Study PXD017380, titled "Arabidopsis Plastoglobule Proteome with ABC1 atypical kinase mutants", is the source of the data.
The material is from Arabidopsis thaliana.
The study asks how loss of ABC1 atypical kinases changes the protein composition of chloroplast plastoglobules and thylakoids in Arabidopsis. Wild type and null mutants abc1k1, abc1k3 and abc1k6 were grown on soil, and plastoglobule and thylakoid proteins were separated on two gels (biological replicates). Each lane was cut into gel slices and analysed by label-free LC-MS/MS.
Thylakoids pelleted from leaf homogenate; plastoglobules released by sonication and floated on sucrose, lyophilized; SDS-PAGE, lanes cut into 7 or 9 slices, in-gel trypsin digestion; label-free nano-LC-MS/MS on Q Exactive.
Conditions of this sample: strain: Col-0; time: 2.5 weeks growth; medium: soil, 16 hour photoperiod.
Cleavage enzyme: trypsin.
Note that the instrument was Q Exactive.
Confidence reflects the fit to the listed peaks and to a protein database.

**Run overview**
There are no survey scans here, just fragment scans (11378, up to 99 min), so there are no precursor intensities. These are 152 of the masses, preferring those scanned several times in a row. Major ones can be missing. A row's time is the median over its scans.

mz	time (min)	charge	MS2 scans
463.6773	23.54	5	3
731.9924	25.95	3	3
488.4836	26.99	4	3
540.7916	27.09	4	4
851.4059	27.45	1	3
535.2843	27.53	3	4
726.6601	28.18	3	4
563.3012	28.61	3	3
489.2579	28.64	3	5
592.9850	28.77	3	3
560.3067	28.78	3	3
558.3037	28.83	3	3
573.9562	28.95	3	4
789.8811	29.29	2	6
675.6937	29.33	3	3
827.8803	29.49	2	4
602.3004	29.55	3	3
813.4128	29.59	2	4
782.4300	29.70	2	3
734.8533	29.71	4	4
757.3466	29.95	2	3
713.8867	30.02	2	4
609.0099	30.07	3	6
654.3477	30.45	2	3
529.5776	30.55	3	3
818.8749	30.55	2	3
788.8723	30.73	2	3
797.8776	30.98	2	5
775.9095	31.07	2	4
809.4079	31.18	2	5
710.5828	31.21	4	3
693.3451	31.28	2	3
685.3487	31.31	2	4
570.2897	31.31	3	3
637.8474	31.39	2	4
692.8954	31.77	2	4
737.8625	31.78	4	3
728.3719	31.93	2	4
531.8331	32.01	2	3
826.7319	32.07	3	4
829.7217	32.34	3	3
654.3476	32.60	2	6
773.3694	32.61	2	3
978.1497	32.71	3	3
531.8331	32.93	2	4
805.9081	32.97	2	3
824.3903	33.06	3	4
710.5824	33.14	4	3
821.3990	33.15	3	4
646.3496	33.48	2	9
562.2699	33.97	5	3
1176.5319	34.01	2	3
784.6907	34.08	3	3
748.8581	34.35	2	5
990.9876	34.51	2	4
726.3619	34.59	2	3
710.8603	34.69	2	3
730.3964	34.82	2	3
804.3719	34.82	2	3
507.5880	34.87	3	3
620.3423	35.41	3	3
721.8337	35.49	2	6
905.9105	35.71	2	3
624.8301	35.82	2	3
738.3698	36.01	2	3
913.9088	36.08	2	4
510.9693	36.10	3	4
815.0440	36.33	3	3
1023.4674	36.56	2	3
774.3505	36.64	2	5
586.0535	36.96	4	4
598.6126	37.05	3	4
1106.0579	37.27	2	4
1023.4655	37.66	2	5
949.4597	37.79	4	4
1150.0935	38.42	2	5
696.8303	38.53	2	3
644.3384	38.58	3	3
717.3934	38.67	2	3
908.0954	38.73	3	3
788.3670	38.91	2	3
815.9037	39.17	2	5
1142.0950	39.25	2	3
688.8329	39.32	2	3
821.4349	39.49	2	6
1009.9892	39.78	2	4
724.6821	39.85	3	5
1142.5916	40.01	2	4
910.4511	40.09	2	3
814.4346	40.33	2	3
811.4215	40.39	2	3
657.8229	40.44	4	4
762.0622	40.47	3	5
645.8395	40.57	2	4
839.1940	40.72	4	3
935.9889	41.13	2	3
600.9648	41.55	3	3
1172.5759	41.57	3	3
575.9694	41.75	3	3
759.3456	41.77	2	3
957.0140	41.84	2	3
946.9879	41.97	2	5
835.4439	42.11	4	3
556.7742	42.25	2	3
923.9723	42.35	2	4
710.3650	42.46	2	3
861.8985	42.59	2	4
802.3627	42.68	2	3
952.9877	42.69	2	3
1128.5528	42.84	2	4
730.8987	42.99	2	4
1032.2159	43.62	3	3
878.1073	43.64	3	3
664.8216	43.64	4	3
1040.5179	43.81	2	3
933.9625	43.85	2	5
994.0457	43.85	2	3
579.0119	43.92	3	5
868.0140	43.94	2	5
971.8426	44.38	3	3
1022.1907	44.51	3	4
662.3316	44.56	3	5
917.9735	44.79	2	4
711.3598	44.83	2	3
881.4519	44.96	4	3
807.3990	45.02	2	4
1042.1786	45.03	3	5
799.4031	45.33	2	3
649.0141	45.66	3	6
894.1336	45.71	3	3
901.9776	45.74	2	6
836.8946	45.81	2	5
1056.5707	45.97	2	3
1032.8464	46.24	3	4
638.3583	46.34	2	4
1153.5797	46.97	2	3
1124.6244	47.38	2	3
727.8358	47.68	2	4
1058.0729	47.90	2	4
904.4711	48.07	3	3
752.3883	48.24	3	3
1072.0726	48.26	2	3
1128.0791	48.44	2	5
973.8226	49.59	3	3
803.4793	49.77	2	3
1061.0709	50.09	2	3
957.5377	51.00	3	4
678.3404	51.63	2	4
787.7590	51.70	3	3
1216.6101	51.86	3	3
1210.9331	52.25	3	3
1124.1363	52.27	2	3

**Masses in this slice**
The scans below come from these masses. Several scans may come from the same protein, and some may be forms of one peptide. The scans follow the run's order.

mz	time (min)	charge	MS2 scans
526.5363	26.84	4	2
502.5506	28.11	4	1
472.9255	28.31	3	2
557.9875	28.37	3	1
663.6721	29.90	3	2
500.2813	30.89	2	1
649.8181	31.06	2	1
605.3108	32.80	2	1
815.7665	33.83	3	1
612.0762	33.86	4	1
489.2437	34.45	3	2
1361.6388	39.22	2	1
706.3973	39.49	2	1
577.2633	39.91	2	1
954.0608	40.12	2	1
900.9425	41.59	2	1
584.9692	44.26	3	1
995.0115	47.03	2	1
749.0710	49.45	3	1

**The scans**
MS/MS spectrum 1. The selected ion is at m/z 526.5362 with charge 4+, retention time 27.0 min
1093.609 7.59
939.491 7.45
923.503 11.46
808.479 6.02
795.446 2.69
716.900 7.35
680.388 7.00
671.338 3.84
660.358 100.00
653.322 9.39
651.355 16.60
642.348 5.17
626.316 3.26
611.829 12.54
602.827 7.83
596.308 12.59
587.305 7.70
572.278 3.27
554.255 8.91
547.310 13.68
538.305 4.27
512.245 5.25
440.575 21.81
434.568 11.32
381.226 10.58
Peak annotations: 381.226 (y3 +PHK), 680.388 (y6 +NGK), 808.479 (y7 +K), 923.503 (y8 +D), 1093.609 (y10 +GI), 547.310 (y10++), 611.829 (y11++ +E), 660.358 (y12++ +P), 440.575 (y12+++), 716.900 (y13++ +I), 671.338 (b7), 538.305 (y10-H2O++), 602.827 (y11-H2O++), 651.355 (y12-H2O++), 554.255 (b6-H2O), 653.322 (b7-H2O)
First choice: EGQSIGVIPEGIDKNGKPHK (90%)

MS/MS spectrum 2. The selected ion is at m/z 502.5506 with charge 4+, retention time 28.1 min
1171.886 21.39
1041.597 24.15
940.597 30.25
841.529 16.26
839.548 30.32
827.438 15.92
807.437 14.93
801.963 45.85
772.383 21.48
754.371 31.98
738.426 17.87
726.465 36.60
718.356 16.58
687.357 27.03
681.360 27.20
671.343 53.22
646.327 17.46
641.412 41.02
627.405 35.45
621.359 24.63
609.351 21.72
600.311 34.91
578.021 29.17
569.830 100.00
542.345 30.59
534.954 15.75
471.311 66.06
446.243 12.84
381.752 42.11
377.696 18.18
Peak annotations: 627.405 (y6), 726.465 (y7 +V), 839.548 (y8 +I), 940.597 (y9 +T), 609.351 (y11++ +NY), 801.963 (y15++)
First choice: YIKKSGINYTIVRPGGLK (90%)

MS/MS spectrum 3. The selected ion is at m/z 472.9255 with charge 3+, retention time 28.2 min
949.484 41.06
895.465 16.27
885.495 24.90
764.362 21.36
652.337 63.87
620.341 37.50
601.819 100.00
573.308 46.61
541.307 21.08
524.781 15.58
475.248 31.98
Peak annotations: 764.362 (y6), 949.484 (y8 +GK), 475.248 (y8++), 524.781 (y9++ +V), 573.308 (y10++ +P), 601.819 (y11++ +G), 652.337 (y12++ +T), 541.307 (y10-CH4SO++), 620.341 (y12-CH4SO++), 895.465 (b9-H2O)
First choice: ITGPVGKEMLM[+15.9949]PK (45%) / ITGPVGKEM[+15.9949]LMPK (25%) / LTGPVGKEM[+15.9949]LMPK (25%)

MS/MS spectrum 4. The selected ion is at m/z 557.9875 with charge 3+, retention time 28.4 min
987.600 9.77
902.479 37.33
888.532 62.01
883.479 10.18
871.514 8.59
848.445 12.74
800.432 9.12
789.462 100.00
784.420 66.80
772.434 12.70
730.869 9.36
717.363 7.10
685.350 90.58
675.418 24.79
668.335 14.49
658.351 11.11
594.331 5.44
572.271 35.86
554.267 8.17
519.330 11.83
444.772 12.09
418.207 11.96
Peak annotations: 519.330 (y4), 675.418 (y5 +K[+27.9949]), 789.462 (y6 +N), 888.532 (y7 +V), 444.772 (y7++), 987.600 (y8 +V), 772.434 (y13++), 572.271 (b5), 685.350 (b6 +I), 784.420 (b7 +V), 883.479 (b8 +V), 871.514 (y7-NH3), 554.267 (b5-H2O), 668.335 (b6-NH3), 418.207 (internal NK[+27.9949]F)
First choice: KQEEGIVVNK[+27.9949]FKPK (75%) / KQEEGIVVNKFK[+27.9949]PK (15%)
These differ only in where the modification sits.

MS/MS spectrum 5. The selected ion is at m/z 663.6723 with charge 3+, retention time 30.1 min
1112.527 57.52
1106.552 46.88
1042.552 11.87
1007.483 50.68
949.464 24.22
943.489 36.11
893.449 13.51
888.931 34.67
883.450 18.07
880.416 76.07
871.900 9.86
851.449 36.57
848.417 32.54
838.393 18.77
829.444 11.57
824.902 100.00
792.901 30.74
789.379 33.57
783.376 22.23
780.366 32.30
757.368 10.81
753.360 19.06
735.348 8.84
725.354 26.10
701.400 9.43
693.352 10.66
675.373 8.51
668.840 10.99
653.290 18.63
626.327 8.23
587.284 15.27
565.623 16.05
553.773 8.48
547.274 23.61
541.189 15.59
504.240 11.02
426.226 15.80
Peak annotations: 547.274 (y5), 675.373 (y6 +K), 893.449 (y8 +AM[+15.9949]), 1007.483 (y9 +N), 504.240 (y9++), 1106.552 (y10 +V), 553.773 (y10++), 725.354 (y13++ +DDI), 789.379 (y14++ +Q), 824.902 (y15++ +A), 888.931 (y16++ +Q), 883.450 (b8), 829.444 (y8-CH4SO), 943.489 (y9-CH4SO), 1042.552 (y10-CH4SO), 693.352 (y13-CH4SO++), 780.366 (y14-H2O++), 792.901 (y15-CH4SO++), 880.416 (y16-NH3++)
First choice: VLQAQDDIVNAM[+15.9949]KEEAAK (99%)

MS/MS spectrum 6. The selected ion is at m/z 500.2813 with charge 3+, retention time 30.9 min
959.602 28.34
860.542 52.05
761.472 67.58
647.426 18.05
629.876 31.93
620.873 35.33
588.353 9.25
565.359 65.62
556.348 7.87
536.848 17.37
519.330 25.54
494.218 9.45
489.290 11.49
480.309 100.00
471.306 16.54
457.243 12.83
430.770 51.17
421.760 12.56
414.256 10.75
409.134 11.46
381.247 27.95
Peak annotations: 519.330 (y4), 647.426 (y5 +K), 761.472 (y6 +N), 860.542 (y7 +V), 430.770 (y7++), 959.602 (y8 +V), 480.309 (y8++), 536.848 (y9++ +I), 565.359 (y10++ +G), 629.876 (y11++ +E), 620.873 (y11-H2O++), 409.134 (b4-H2O)
First choice: [-17.0265]-QEEGIVVNKFKPK (99%)

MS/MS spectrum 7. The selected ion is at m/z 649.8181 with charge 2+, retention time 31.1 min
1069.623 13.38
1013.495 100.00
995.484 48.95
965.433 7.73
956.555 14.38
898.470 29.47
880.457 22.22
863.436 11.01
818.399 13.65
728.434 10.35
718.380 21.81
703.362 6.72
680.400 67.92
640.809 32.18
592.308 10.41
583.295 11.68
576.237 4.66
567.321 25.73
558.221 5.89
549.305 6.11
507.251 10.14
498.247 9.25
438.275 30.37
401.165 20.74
Peak annotations: 438.275 (y3 +YKK), 567.321 (y4 +E), 680.400 (y5 +L), 898.470 (y6 +W[+31.9898]), 1013.495 (y7 +D), 507.251 (y7++), 592.308 (y9++ +GI), 401.165 (b4), 549.305 (y4-H2O), 880.457 (y6-H2O), 995.484 (y7-H2O), 498.247 (y7-H2O++), 583.295 (y9-H2O++), 640.809 (precursor-H2O++)
First choice: DGIDW[+31.9898]LEYKK (90%)

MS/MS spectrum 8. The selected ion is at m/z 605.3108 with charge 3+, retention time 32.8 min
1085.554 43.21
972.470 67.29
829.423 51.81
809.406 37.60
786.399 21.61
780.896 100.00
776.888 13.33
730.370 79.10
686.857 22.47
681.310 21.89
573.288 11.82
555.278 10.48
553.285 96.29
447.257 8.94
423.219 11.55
Peak annotations: 681.310 (y5), 809.406 (y6 +K), 972.470 (y7 +Y), 1085.554 (y8 +L), 686.857 (y11++ +SSL), 730.370 (y12++ +S), 780.896 (y13++ +T), 829.423 (y14++ +P), 553.285 (y14+++), 573.288 (internal PTSSSL)
First choice: GVPTSSSLLYKEEFEK (90%)

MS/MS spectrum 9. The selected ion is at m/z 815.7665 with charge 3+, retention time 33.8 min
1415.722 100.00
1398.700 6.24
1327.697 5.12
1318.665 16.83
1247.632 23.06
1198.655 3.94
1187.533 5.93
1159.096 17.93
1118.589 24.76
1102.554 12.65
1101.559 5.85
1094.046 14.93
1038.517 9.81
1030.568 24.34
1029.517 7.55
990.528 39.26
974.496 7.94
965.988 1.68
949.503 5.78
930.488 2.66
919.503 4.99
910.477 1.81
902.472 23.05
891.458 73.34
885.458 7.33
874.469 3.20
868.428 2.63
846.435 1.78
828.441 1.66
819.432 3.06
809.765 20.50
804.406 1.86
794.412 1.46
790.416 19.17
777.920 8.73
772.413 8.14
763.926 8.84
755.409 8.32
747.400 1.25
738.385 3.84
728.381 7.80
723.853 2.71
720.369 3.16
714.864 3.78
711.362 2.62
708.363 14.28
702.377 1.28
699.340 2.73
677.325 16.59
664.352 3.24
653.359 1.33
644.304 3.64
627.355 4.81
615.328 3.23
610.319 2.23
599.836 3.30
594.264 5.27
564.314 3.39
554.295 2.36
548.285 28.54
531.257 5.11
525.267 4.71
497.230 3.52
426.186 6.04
Peak annotations: 548.285 (y4), 677.325 (y5 +E), 790.416 (y6 +L), 891.458 (y7 +T), 990.528 (y8 +V), 1118.589 (y9 +Q), 1247.632 (y10 +E), 1318.665 (y11 +A), 1415.722 (y12 +P), 708.363 (y12++), 772.413 (y13++ +K), 974.496 (y16++ +EQF), 1038.517 (y17++ +Q), 1102.554 (y18++ +Q), 1159.096 (y19++ +L), 627.355 (b5), 755.409 (b6 +Q), 902.472 (b7 +F), 1030.568 (b8 +K), 564.314 (b9++ +P), 1198.655 (b10 +A), 599.836 (b10++), 1327.697 (b11 +E), 664.352 (b11++), 728.381 (b12++ +Q), 777.920 (b13++ +V), 828.441 (b14++ +T), 949.503 (b16++ +LE), 531.257 (y4-NH3), 1101.559 (y9-NH3), 1398.700 (y12-NH3), 965.988 (y16-NH3++), 1029.517 (y17-H2O++), 1094.046 (y18-NH3++), 610.319 (b5-NH3), 738.385 (b6-NH3), 885.458 (b7-NH3), 819.432 (b14-H2O++), 809.765 (precursor-H2O+++), 525.267 (internal PAEQV)
First choice: KLQQEQFKPAEQVTLEPFER (99%)

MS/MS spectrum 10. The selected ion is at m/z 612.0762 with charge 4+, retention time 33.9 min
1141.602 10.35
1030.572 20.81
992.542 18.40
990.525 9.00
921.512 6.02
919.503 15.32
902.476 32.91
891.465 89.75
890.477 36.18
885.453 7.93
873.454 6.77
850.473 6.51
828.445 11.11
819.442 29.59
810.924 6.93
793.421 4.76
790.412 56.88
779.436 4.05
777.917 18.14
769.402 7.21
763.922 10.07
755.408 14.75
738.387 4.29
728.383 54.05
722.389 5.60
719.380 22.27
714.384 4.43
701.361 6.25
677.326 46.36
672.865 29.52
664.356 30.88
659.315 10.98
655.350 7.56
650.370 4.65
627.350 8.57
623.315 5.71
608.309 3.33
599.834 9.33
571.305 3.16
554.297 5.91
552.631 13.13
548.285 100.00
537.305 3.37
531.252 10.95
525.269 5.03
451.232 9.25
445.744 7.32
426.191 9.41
Same neutral mass as scan 9, in a different charge state and at about the same time. The peaks in common include scan 9's b12++, b13++, b14++, y4, y5, y6, y7 and y8.
Peak annotations: 451.232 (y3 +FER), 548.285 (y4 +P), 677.326 (y5 +E), 790.412 (y6 +L), 891.465 (y7 +T), 990.525 (y8 +V), 627.350 (b5), 755.408 (b6 +Q), 902.476 (b7 +F), 1030.572 (b8 +K), 599.834 (b10++ +PA), 664.356 (b11++ +E), 728.383 (b12++ +Q), 777.917 (b13++ +V), 828.445 (b14++ +T), 552.631 (b14+++), 659.315 (y5-H2O), 873.454 (y7-H2O), 738.387 (b6-NH3), 885.453 (b7-NH3), 655.350 (b11-H2O++), 719.380 (b12-H2O++), 769.402 (b13-NH3++), 819.442 (b14-H2O++), 525.269 (internal PAEQV)
First choice: KLQQEQFKPAEQVTLEPFER (99%)

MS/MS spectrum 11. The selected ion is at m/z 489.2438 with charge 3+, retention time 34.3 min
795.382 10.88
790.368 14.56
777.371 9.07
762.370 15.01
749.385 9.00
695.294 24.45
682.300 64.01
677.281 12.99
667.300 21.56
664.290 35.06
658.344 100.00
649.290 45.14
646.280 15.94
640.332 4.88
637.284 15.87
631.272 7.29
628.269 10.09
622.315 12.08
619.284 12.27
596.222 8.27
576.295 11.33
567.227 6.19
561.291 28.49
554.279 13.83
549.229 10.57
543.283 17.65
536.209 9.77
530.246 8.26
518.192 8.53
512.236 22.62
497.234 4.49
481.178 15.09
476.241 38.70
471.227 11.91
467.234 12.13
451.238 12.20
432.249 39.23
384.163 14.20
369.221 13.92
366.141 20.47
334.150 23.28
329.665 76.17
Peak annotations: none
First choice: unknown

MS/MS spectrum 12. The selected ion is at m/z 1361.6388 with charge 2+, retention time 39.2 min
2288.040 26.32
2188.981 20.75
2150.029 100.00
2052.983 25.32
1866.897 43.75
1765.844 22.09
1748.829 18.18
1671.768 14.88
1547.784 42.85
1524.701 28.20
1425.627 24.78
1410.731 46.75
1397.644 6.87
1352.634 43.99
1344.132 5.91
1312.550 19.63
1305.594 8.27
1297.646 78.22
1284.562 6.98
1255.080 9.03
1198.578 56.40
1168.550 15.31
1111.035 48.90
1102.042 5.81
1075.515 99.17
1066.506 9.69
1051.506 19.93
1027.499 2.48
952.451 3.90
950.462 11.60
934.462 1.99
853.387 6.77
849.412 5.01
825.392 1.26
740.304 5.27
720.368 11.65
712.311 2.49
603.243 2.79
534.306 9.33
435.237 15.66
Peak annotations: 435.237 (y3 +PYR), 534.306 (y4 +V), 720.368 (y6 +GE), 849.412 (y7 +E), 950.462 (y8 +T), 1051.506 (y9 +T), 1198.578 (y10 +F), 1297.646 (y11 +V), 1410.731 (y12 +I), 1547.784 (y13 +H), 1866.897 (y15 +TW[+31.9898]), 2052.983 (y17 +GE), 2150.029 (y18 +P), 1075.515 (y18++), 1111.035 (y19++ +A), 1168.550 (y20++ +D), 1312.550 (b12), 1425.627 (b13 +I), 1524.701 (b14 +V), 1671.768 (b15 +F), 2188.981 (b20), 2288.040 (b21 +V), 1748.829 (y14-NH3), 1066.506 (y18-H2O++), 1284.562 (a12), 1397.644 (a13), 1352.634 (precursor-H2O++), 603.243 (internal PGETW[+31.9898]), 740.304 (internal PGETW[+31.9898]H)
First choice: ITGDDAPGETW[+31.9898]HIVFTTEGEVPYR (90%)

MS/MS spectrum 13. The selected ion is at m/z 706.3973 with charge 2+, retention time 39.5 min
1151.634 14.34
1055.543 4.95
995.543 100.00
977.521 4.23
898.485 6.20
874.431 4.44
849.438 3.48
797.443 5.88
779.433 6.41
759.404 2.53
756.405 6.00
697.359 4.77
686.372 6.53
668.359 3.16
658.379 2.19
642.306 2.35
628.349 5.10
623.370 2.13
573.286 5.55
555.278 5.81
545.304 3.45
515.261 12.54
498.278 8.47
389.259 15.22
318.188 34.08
Peak annotations: 623.370 (y5), 797.443 (y7 +SS), 898.485 (y8 +T), 995.543 (y9 +P), 498.278 (y9++), 1151.634 (y11 +GV), 779.433 (y7-H2O), 977.521 (y9-H2O), 573.286 (internal PTSSSL)
First choice: FLGVPTSSSLLYK (90%)

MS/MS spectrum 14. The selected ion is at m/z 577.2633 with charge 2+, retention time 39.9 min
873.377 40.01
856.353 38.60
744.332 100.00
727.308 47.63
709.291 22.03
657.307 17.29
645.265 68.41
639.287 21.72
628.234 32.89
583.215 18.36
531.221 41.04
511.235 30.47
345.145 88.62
Peak annotations: 345.145 (b3 +SEQ), 531.221 (b4 +W), 645.265 (b5 +N), 744.332 (b6 +V), 873.377 (b7 +E), 628.234 (b5-NH3), 727.308 (b6-NH3), 856.353 (b7-NH3)
First choice: SEQWNVEVY (99%)

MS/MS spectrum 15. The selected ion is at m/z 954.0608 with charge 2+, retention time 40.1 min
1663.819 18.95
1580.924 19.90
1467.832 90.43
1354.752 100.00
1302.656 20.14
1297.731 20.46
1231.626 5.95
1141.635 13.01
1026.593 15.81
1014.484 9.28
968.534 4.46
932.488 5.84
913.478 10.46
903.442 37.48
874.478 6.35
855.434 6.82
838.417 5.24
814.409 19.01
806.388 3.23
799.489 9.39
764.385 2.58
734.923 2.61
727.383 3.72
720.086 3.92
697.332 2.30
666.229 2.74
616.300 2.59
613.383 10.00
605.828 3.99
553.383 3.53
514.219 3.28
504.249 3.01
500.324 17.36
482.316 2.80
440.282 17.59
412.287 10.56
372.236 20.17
Peak annotations: 500.324 (y5), 799.489 (y7 +WI), 1026.593 (y9 +NI), 1141.635 (y10 +D), 1297.731 (y12 +GV), 1354.752 (y13 +G), 1467.832 (y14 +L), 1580.924 (y15 +I), 440.282 (b5)
First choice: LAAAILGGVDNIWIKPGAK (90%)

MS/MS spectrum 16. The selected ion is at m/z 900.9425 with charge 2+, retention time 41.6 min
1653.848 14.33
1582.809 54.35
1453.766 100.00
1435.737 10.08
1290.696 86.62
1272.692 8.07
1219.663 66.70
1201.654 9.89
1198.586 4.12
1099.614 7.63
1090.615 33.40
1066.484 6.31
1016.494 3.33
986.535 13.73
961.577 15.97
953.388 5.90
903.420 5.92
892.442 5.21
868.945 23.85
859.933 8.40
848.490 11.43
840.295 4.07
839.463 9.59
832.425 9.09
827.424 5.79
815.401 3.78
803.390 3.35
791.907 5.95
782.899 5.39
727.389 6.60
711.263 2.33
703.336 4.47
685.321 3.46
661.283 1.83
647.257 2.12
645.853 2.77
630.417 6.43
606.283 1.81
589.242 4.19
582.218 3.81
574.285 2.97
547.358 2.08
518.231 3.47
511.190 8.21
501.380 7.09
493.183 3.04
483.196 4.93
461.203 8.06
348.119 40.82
Peak annotations: 501.380 (y4), 630.417 (y5 +E), 848.490 (y6 +W[+31.9898]), 961.577 (y7 +L), 1090.615 (y8 +E), 1219.663 (y9 +E), 1290.696 (y10 +A), 645.853 (y10++), 1453.766 (y11 +Y), 727.389 (y11++), 1582.809 (y12 +E), 791.907 (y12++), 1653.848 (y13 +A), 827.424 (y13++), 348.119 (b3 +M[+15.9949]AE), 511.190 (b4 +Y), 582.218 (b5 +A), 711.263 (b6 +E), 840.295 (b7 +E), 953.388 (b8 +L), 1201.654 (y9-H2O), 1272.692 (y10-H2O), 1435.737 (y11-H2O), 782.899 (y12-H2O++), 493.183 (b4-H2O), 868.945 (precursor-CH4SO++), 892.442 (precursor-NH3++), 461.203 (internal ELW[+31.9898]), 574.285 (internal LW[+31.9898]EL)
First choice: M[+15.9949]AEYAEELW[+31.9898]ELLKK (90%)

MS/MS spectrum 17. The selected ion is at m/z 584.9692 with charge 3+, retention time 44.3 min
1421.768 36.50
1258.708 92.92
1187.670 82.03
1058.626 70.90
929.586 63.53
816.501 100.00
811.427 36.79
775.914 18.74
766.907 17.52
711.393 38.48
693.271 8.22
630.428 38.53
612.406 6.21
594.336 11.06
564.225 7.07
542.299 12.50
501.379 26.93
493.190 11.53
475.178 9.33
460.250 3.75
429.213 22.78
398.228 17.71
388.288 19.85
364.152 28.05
Peak annotations: 388.288 (y3 +LKK), 501.379 (y4 +L), 630.428 (y5 +E), 816.501 (y6 +W), 929.586 (y7 +L), 1058.626 (y8 +E), 1187.670 (y9 +E), 594.336 (y9++), 1258.708 (y10 +A), 1421.768 (y11 +Y), 711.393 (y11++), 775.914 (y12++ +E), 811.427 (y13++ +A), 612.406 (y5-H2O), 766.907 (y12-H2O++), 364.152 (internal AEY), 429.213 (internal ELW), 542.299 (internal LWEL)
First choice: MAEYAEELWELLKK (99%)

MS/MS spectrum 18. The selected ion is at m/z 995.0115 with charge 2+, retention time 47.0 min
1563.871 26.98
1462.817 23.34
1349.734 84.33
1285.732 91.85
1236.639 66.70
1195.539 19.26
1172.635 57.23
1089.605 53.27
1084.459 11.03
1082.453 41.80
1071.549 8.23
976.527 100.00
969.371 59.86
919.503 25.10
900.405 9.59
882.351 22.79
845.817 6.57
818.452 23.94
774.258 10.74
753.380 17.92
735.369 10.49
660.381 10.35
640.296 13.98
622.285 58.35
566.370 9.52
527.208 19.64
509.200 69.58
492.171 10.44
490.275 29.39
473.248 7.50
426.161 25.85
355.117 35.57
Peak annotations: 490.275 (y4), 660.381 (y6 +GI), 818.452 (y8 +GT), 919.503 (y9 +T), 976.527 (y10 +G), 1089.605 (y11 +L), 1236.639 (y12 +M[+15.9949]), 1349.734 (y13 +I), 1462.817 (y14 +I), 1563.871 (y15 +T), 426.161 (b4), 527.208 (b5 +T), 640.296 (b6 +I), 753.380 (b7 +I), 900.405 (b8 +M[+15.9949]), 473.248 (y4-NH3), 1172.635 (y12-CH4SO), 1285.732 (y13-CH4SO), 509.200 (b5-H2O), 622.285 (b6-H2O), 735.369 (b7-H2O)
First choice: [+27.9949]-DPNATIIM[+15.9949]LGTGTGIAPFR (80%) / something else (20%)

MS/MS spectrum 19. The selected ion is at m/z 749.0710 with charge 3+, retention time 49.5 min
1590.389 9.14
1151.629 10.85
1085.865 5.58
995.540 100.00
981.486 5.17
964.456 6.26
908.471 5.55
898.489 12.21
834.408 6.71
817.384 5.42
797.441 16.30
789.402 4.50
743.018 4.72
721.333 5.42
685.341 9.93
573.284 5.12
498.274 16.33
Peak annotations: 797.441 (y7), 898.489 (y8 +T), 995.540 (y9 +P), 498.274 (y9++), 1151.629 (y11 +GV), 721.333 (b6), 834.408 (b7 +L), 981.486 (b8 +F), 817.384 (b7-NH3), 964.456 (b8-NH3), 573.284 (internal PTSSSL)
First choice: FNGLAW[+31.9898]LFLGVPTSSSLLYK (35%) / something else (65%)

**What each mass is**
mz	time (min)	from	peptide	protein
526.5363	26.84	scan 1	EGQSIGVIPEGIDKNGKPHK	LFNR1
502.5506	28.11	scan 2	YIKKSGINYTIVRPGGLK	At2g34460
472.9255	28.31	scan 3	ITGPVGKEMLM[+15.9949]PK (site uncertain)	LFNR1 (or a close relative)
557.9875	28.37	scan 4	KQEEGIVVNK[+27.9949]FKPK (site uncertain)	LFNR1
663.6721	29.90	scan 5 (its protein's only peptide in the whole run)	VLQAQDDIVNAM[+15.9949]KEEAAK	VHA-E3 (rests on one peptide)
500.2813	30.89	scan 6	[-17.0265]-QEEGIVVNKFKPK	LFNR1
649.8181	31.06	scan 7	DGIDW[+31.9898]LEYKK	LFNR1
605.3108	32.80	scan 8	GVPTSSSLLYKEEFEK	LFNR1
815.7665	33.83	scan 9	KLQQEQFKPAEQVTLEPFER	FIB1 (or a close relative)
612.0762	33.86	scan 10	KLQQEQFKPAEQVTLEPFER	FIB1 (or a close relative)
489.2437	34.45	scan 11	not assigned	-
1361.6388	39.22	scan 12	ITGDDAPGETW[+31.9898]HIVFTTEGEVPYR	LFNR1
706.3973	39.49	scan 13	FLGVPTSSSLLYK	LFNR1
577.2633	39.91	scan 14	SEQWNVEVY	LFNR1
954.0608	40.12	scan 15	LAAAILGGVDNIWIKPGAK	FIB1 (or a close relative)
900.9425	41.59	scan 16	M[+15.9949]AEYAEELW[+31.9898]ELLKK	LFNR1
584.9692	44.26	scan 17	MAEYAEELWELLKK	LFNR1
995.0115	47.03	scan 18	[+27.9949]-DPNATIIM[+15.9949]LGTGTGIAPFR (uncertain)	LFNR1, if the peptide is right
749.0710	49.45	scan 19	FNGLAW[+31.9898]LFLGVPTSSSLLYK (only a guess)	LFNR1, if the peptide is right

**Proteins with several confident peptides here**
- Scans 1, 3, 4, 6, 7, 8, 12, 13, 14, 16 and 17: 10 peptides of Ferredoxin--NADP reductase, leaf isozyme 1, chloroplastic (LFNR1, Q9FKW6). These scans cover residues 68-81, 94-137, 193-205, 247-264, 297-310, 338-347 and 352-360 of its 360 residues. 1 of the peptides could also come from a close relative. Scans 18 and 19 may belong here too.
- Scans 9, 10 and 15: 2 peptides of rRNA 2'-O-methyltransferase fibrillarin 1 (FIB1, Q9FEF8). These scans cover residues 128-146 and 269-288 of its 308 residues. Each could also come from a close relative.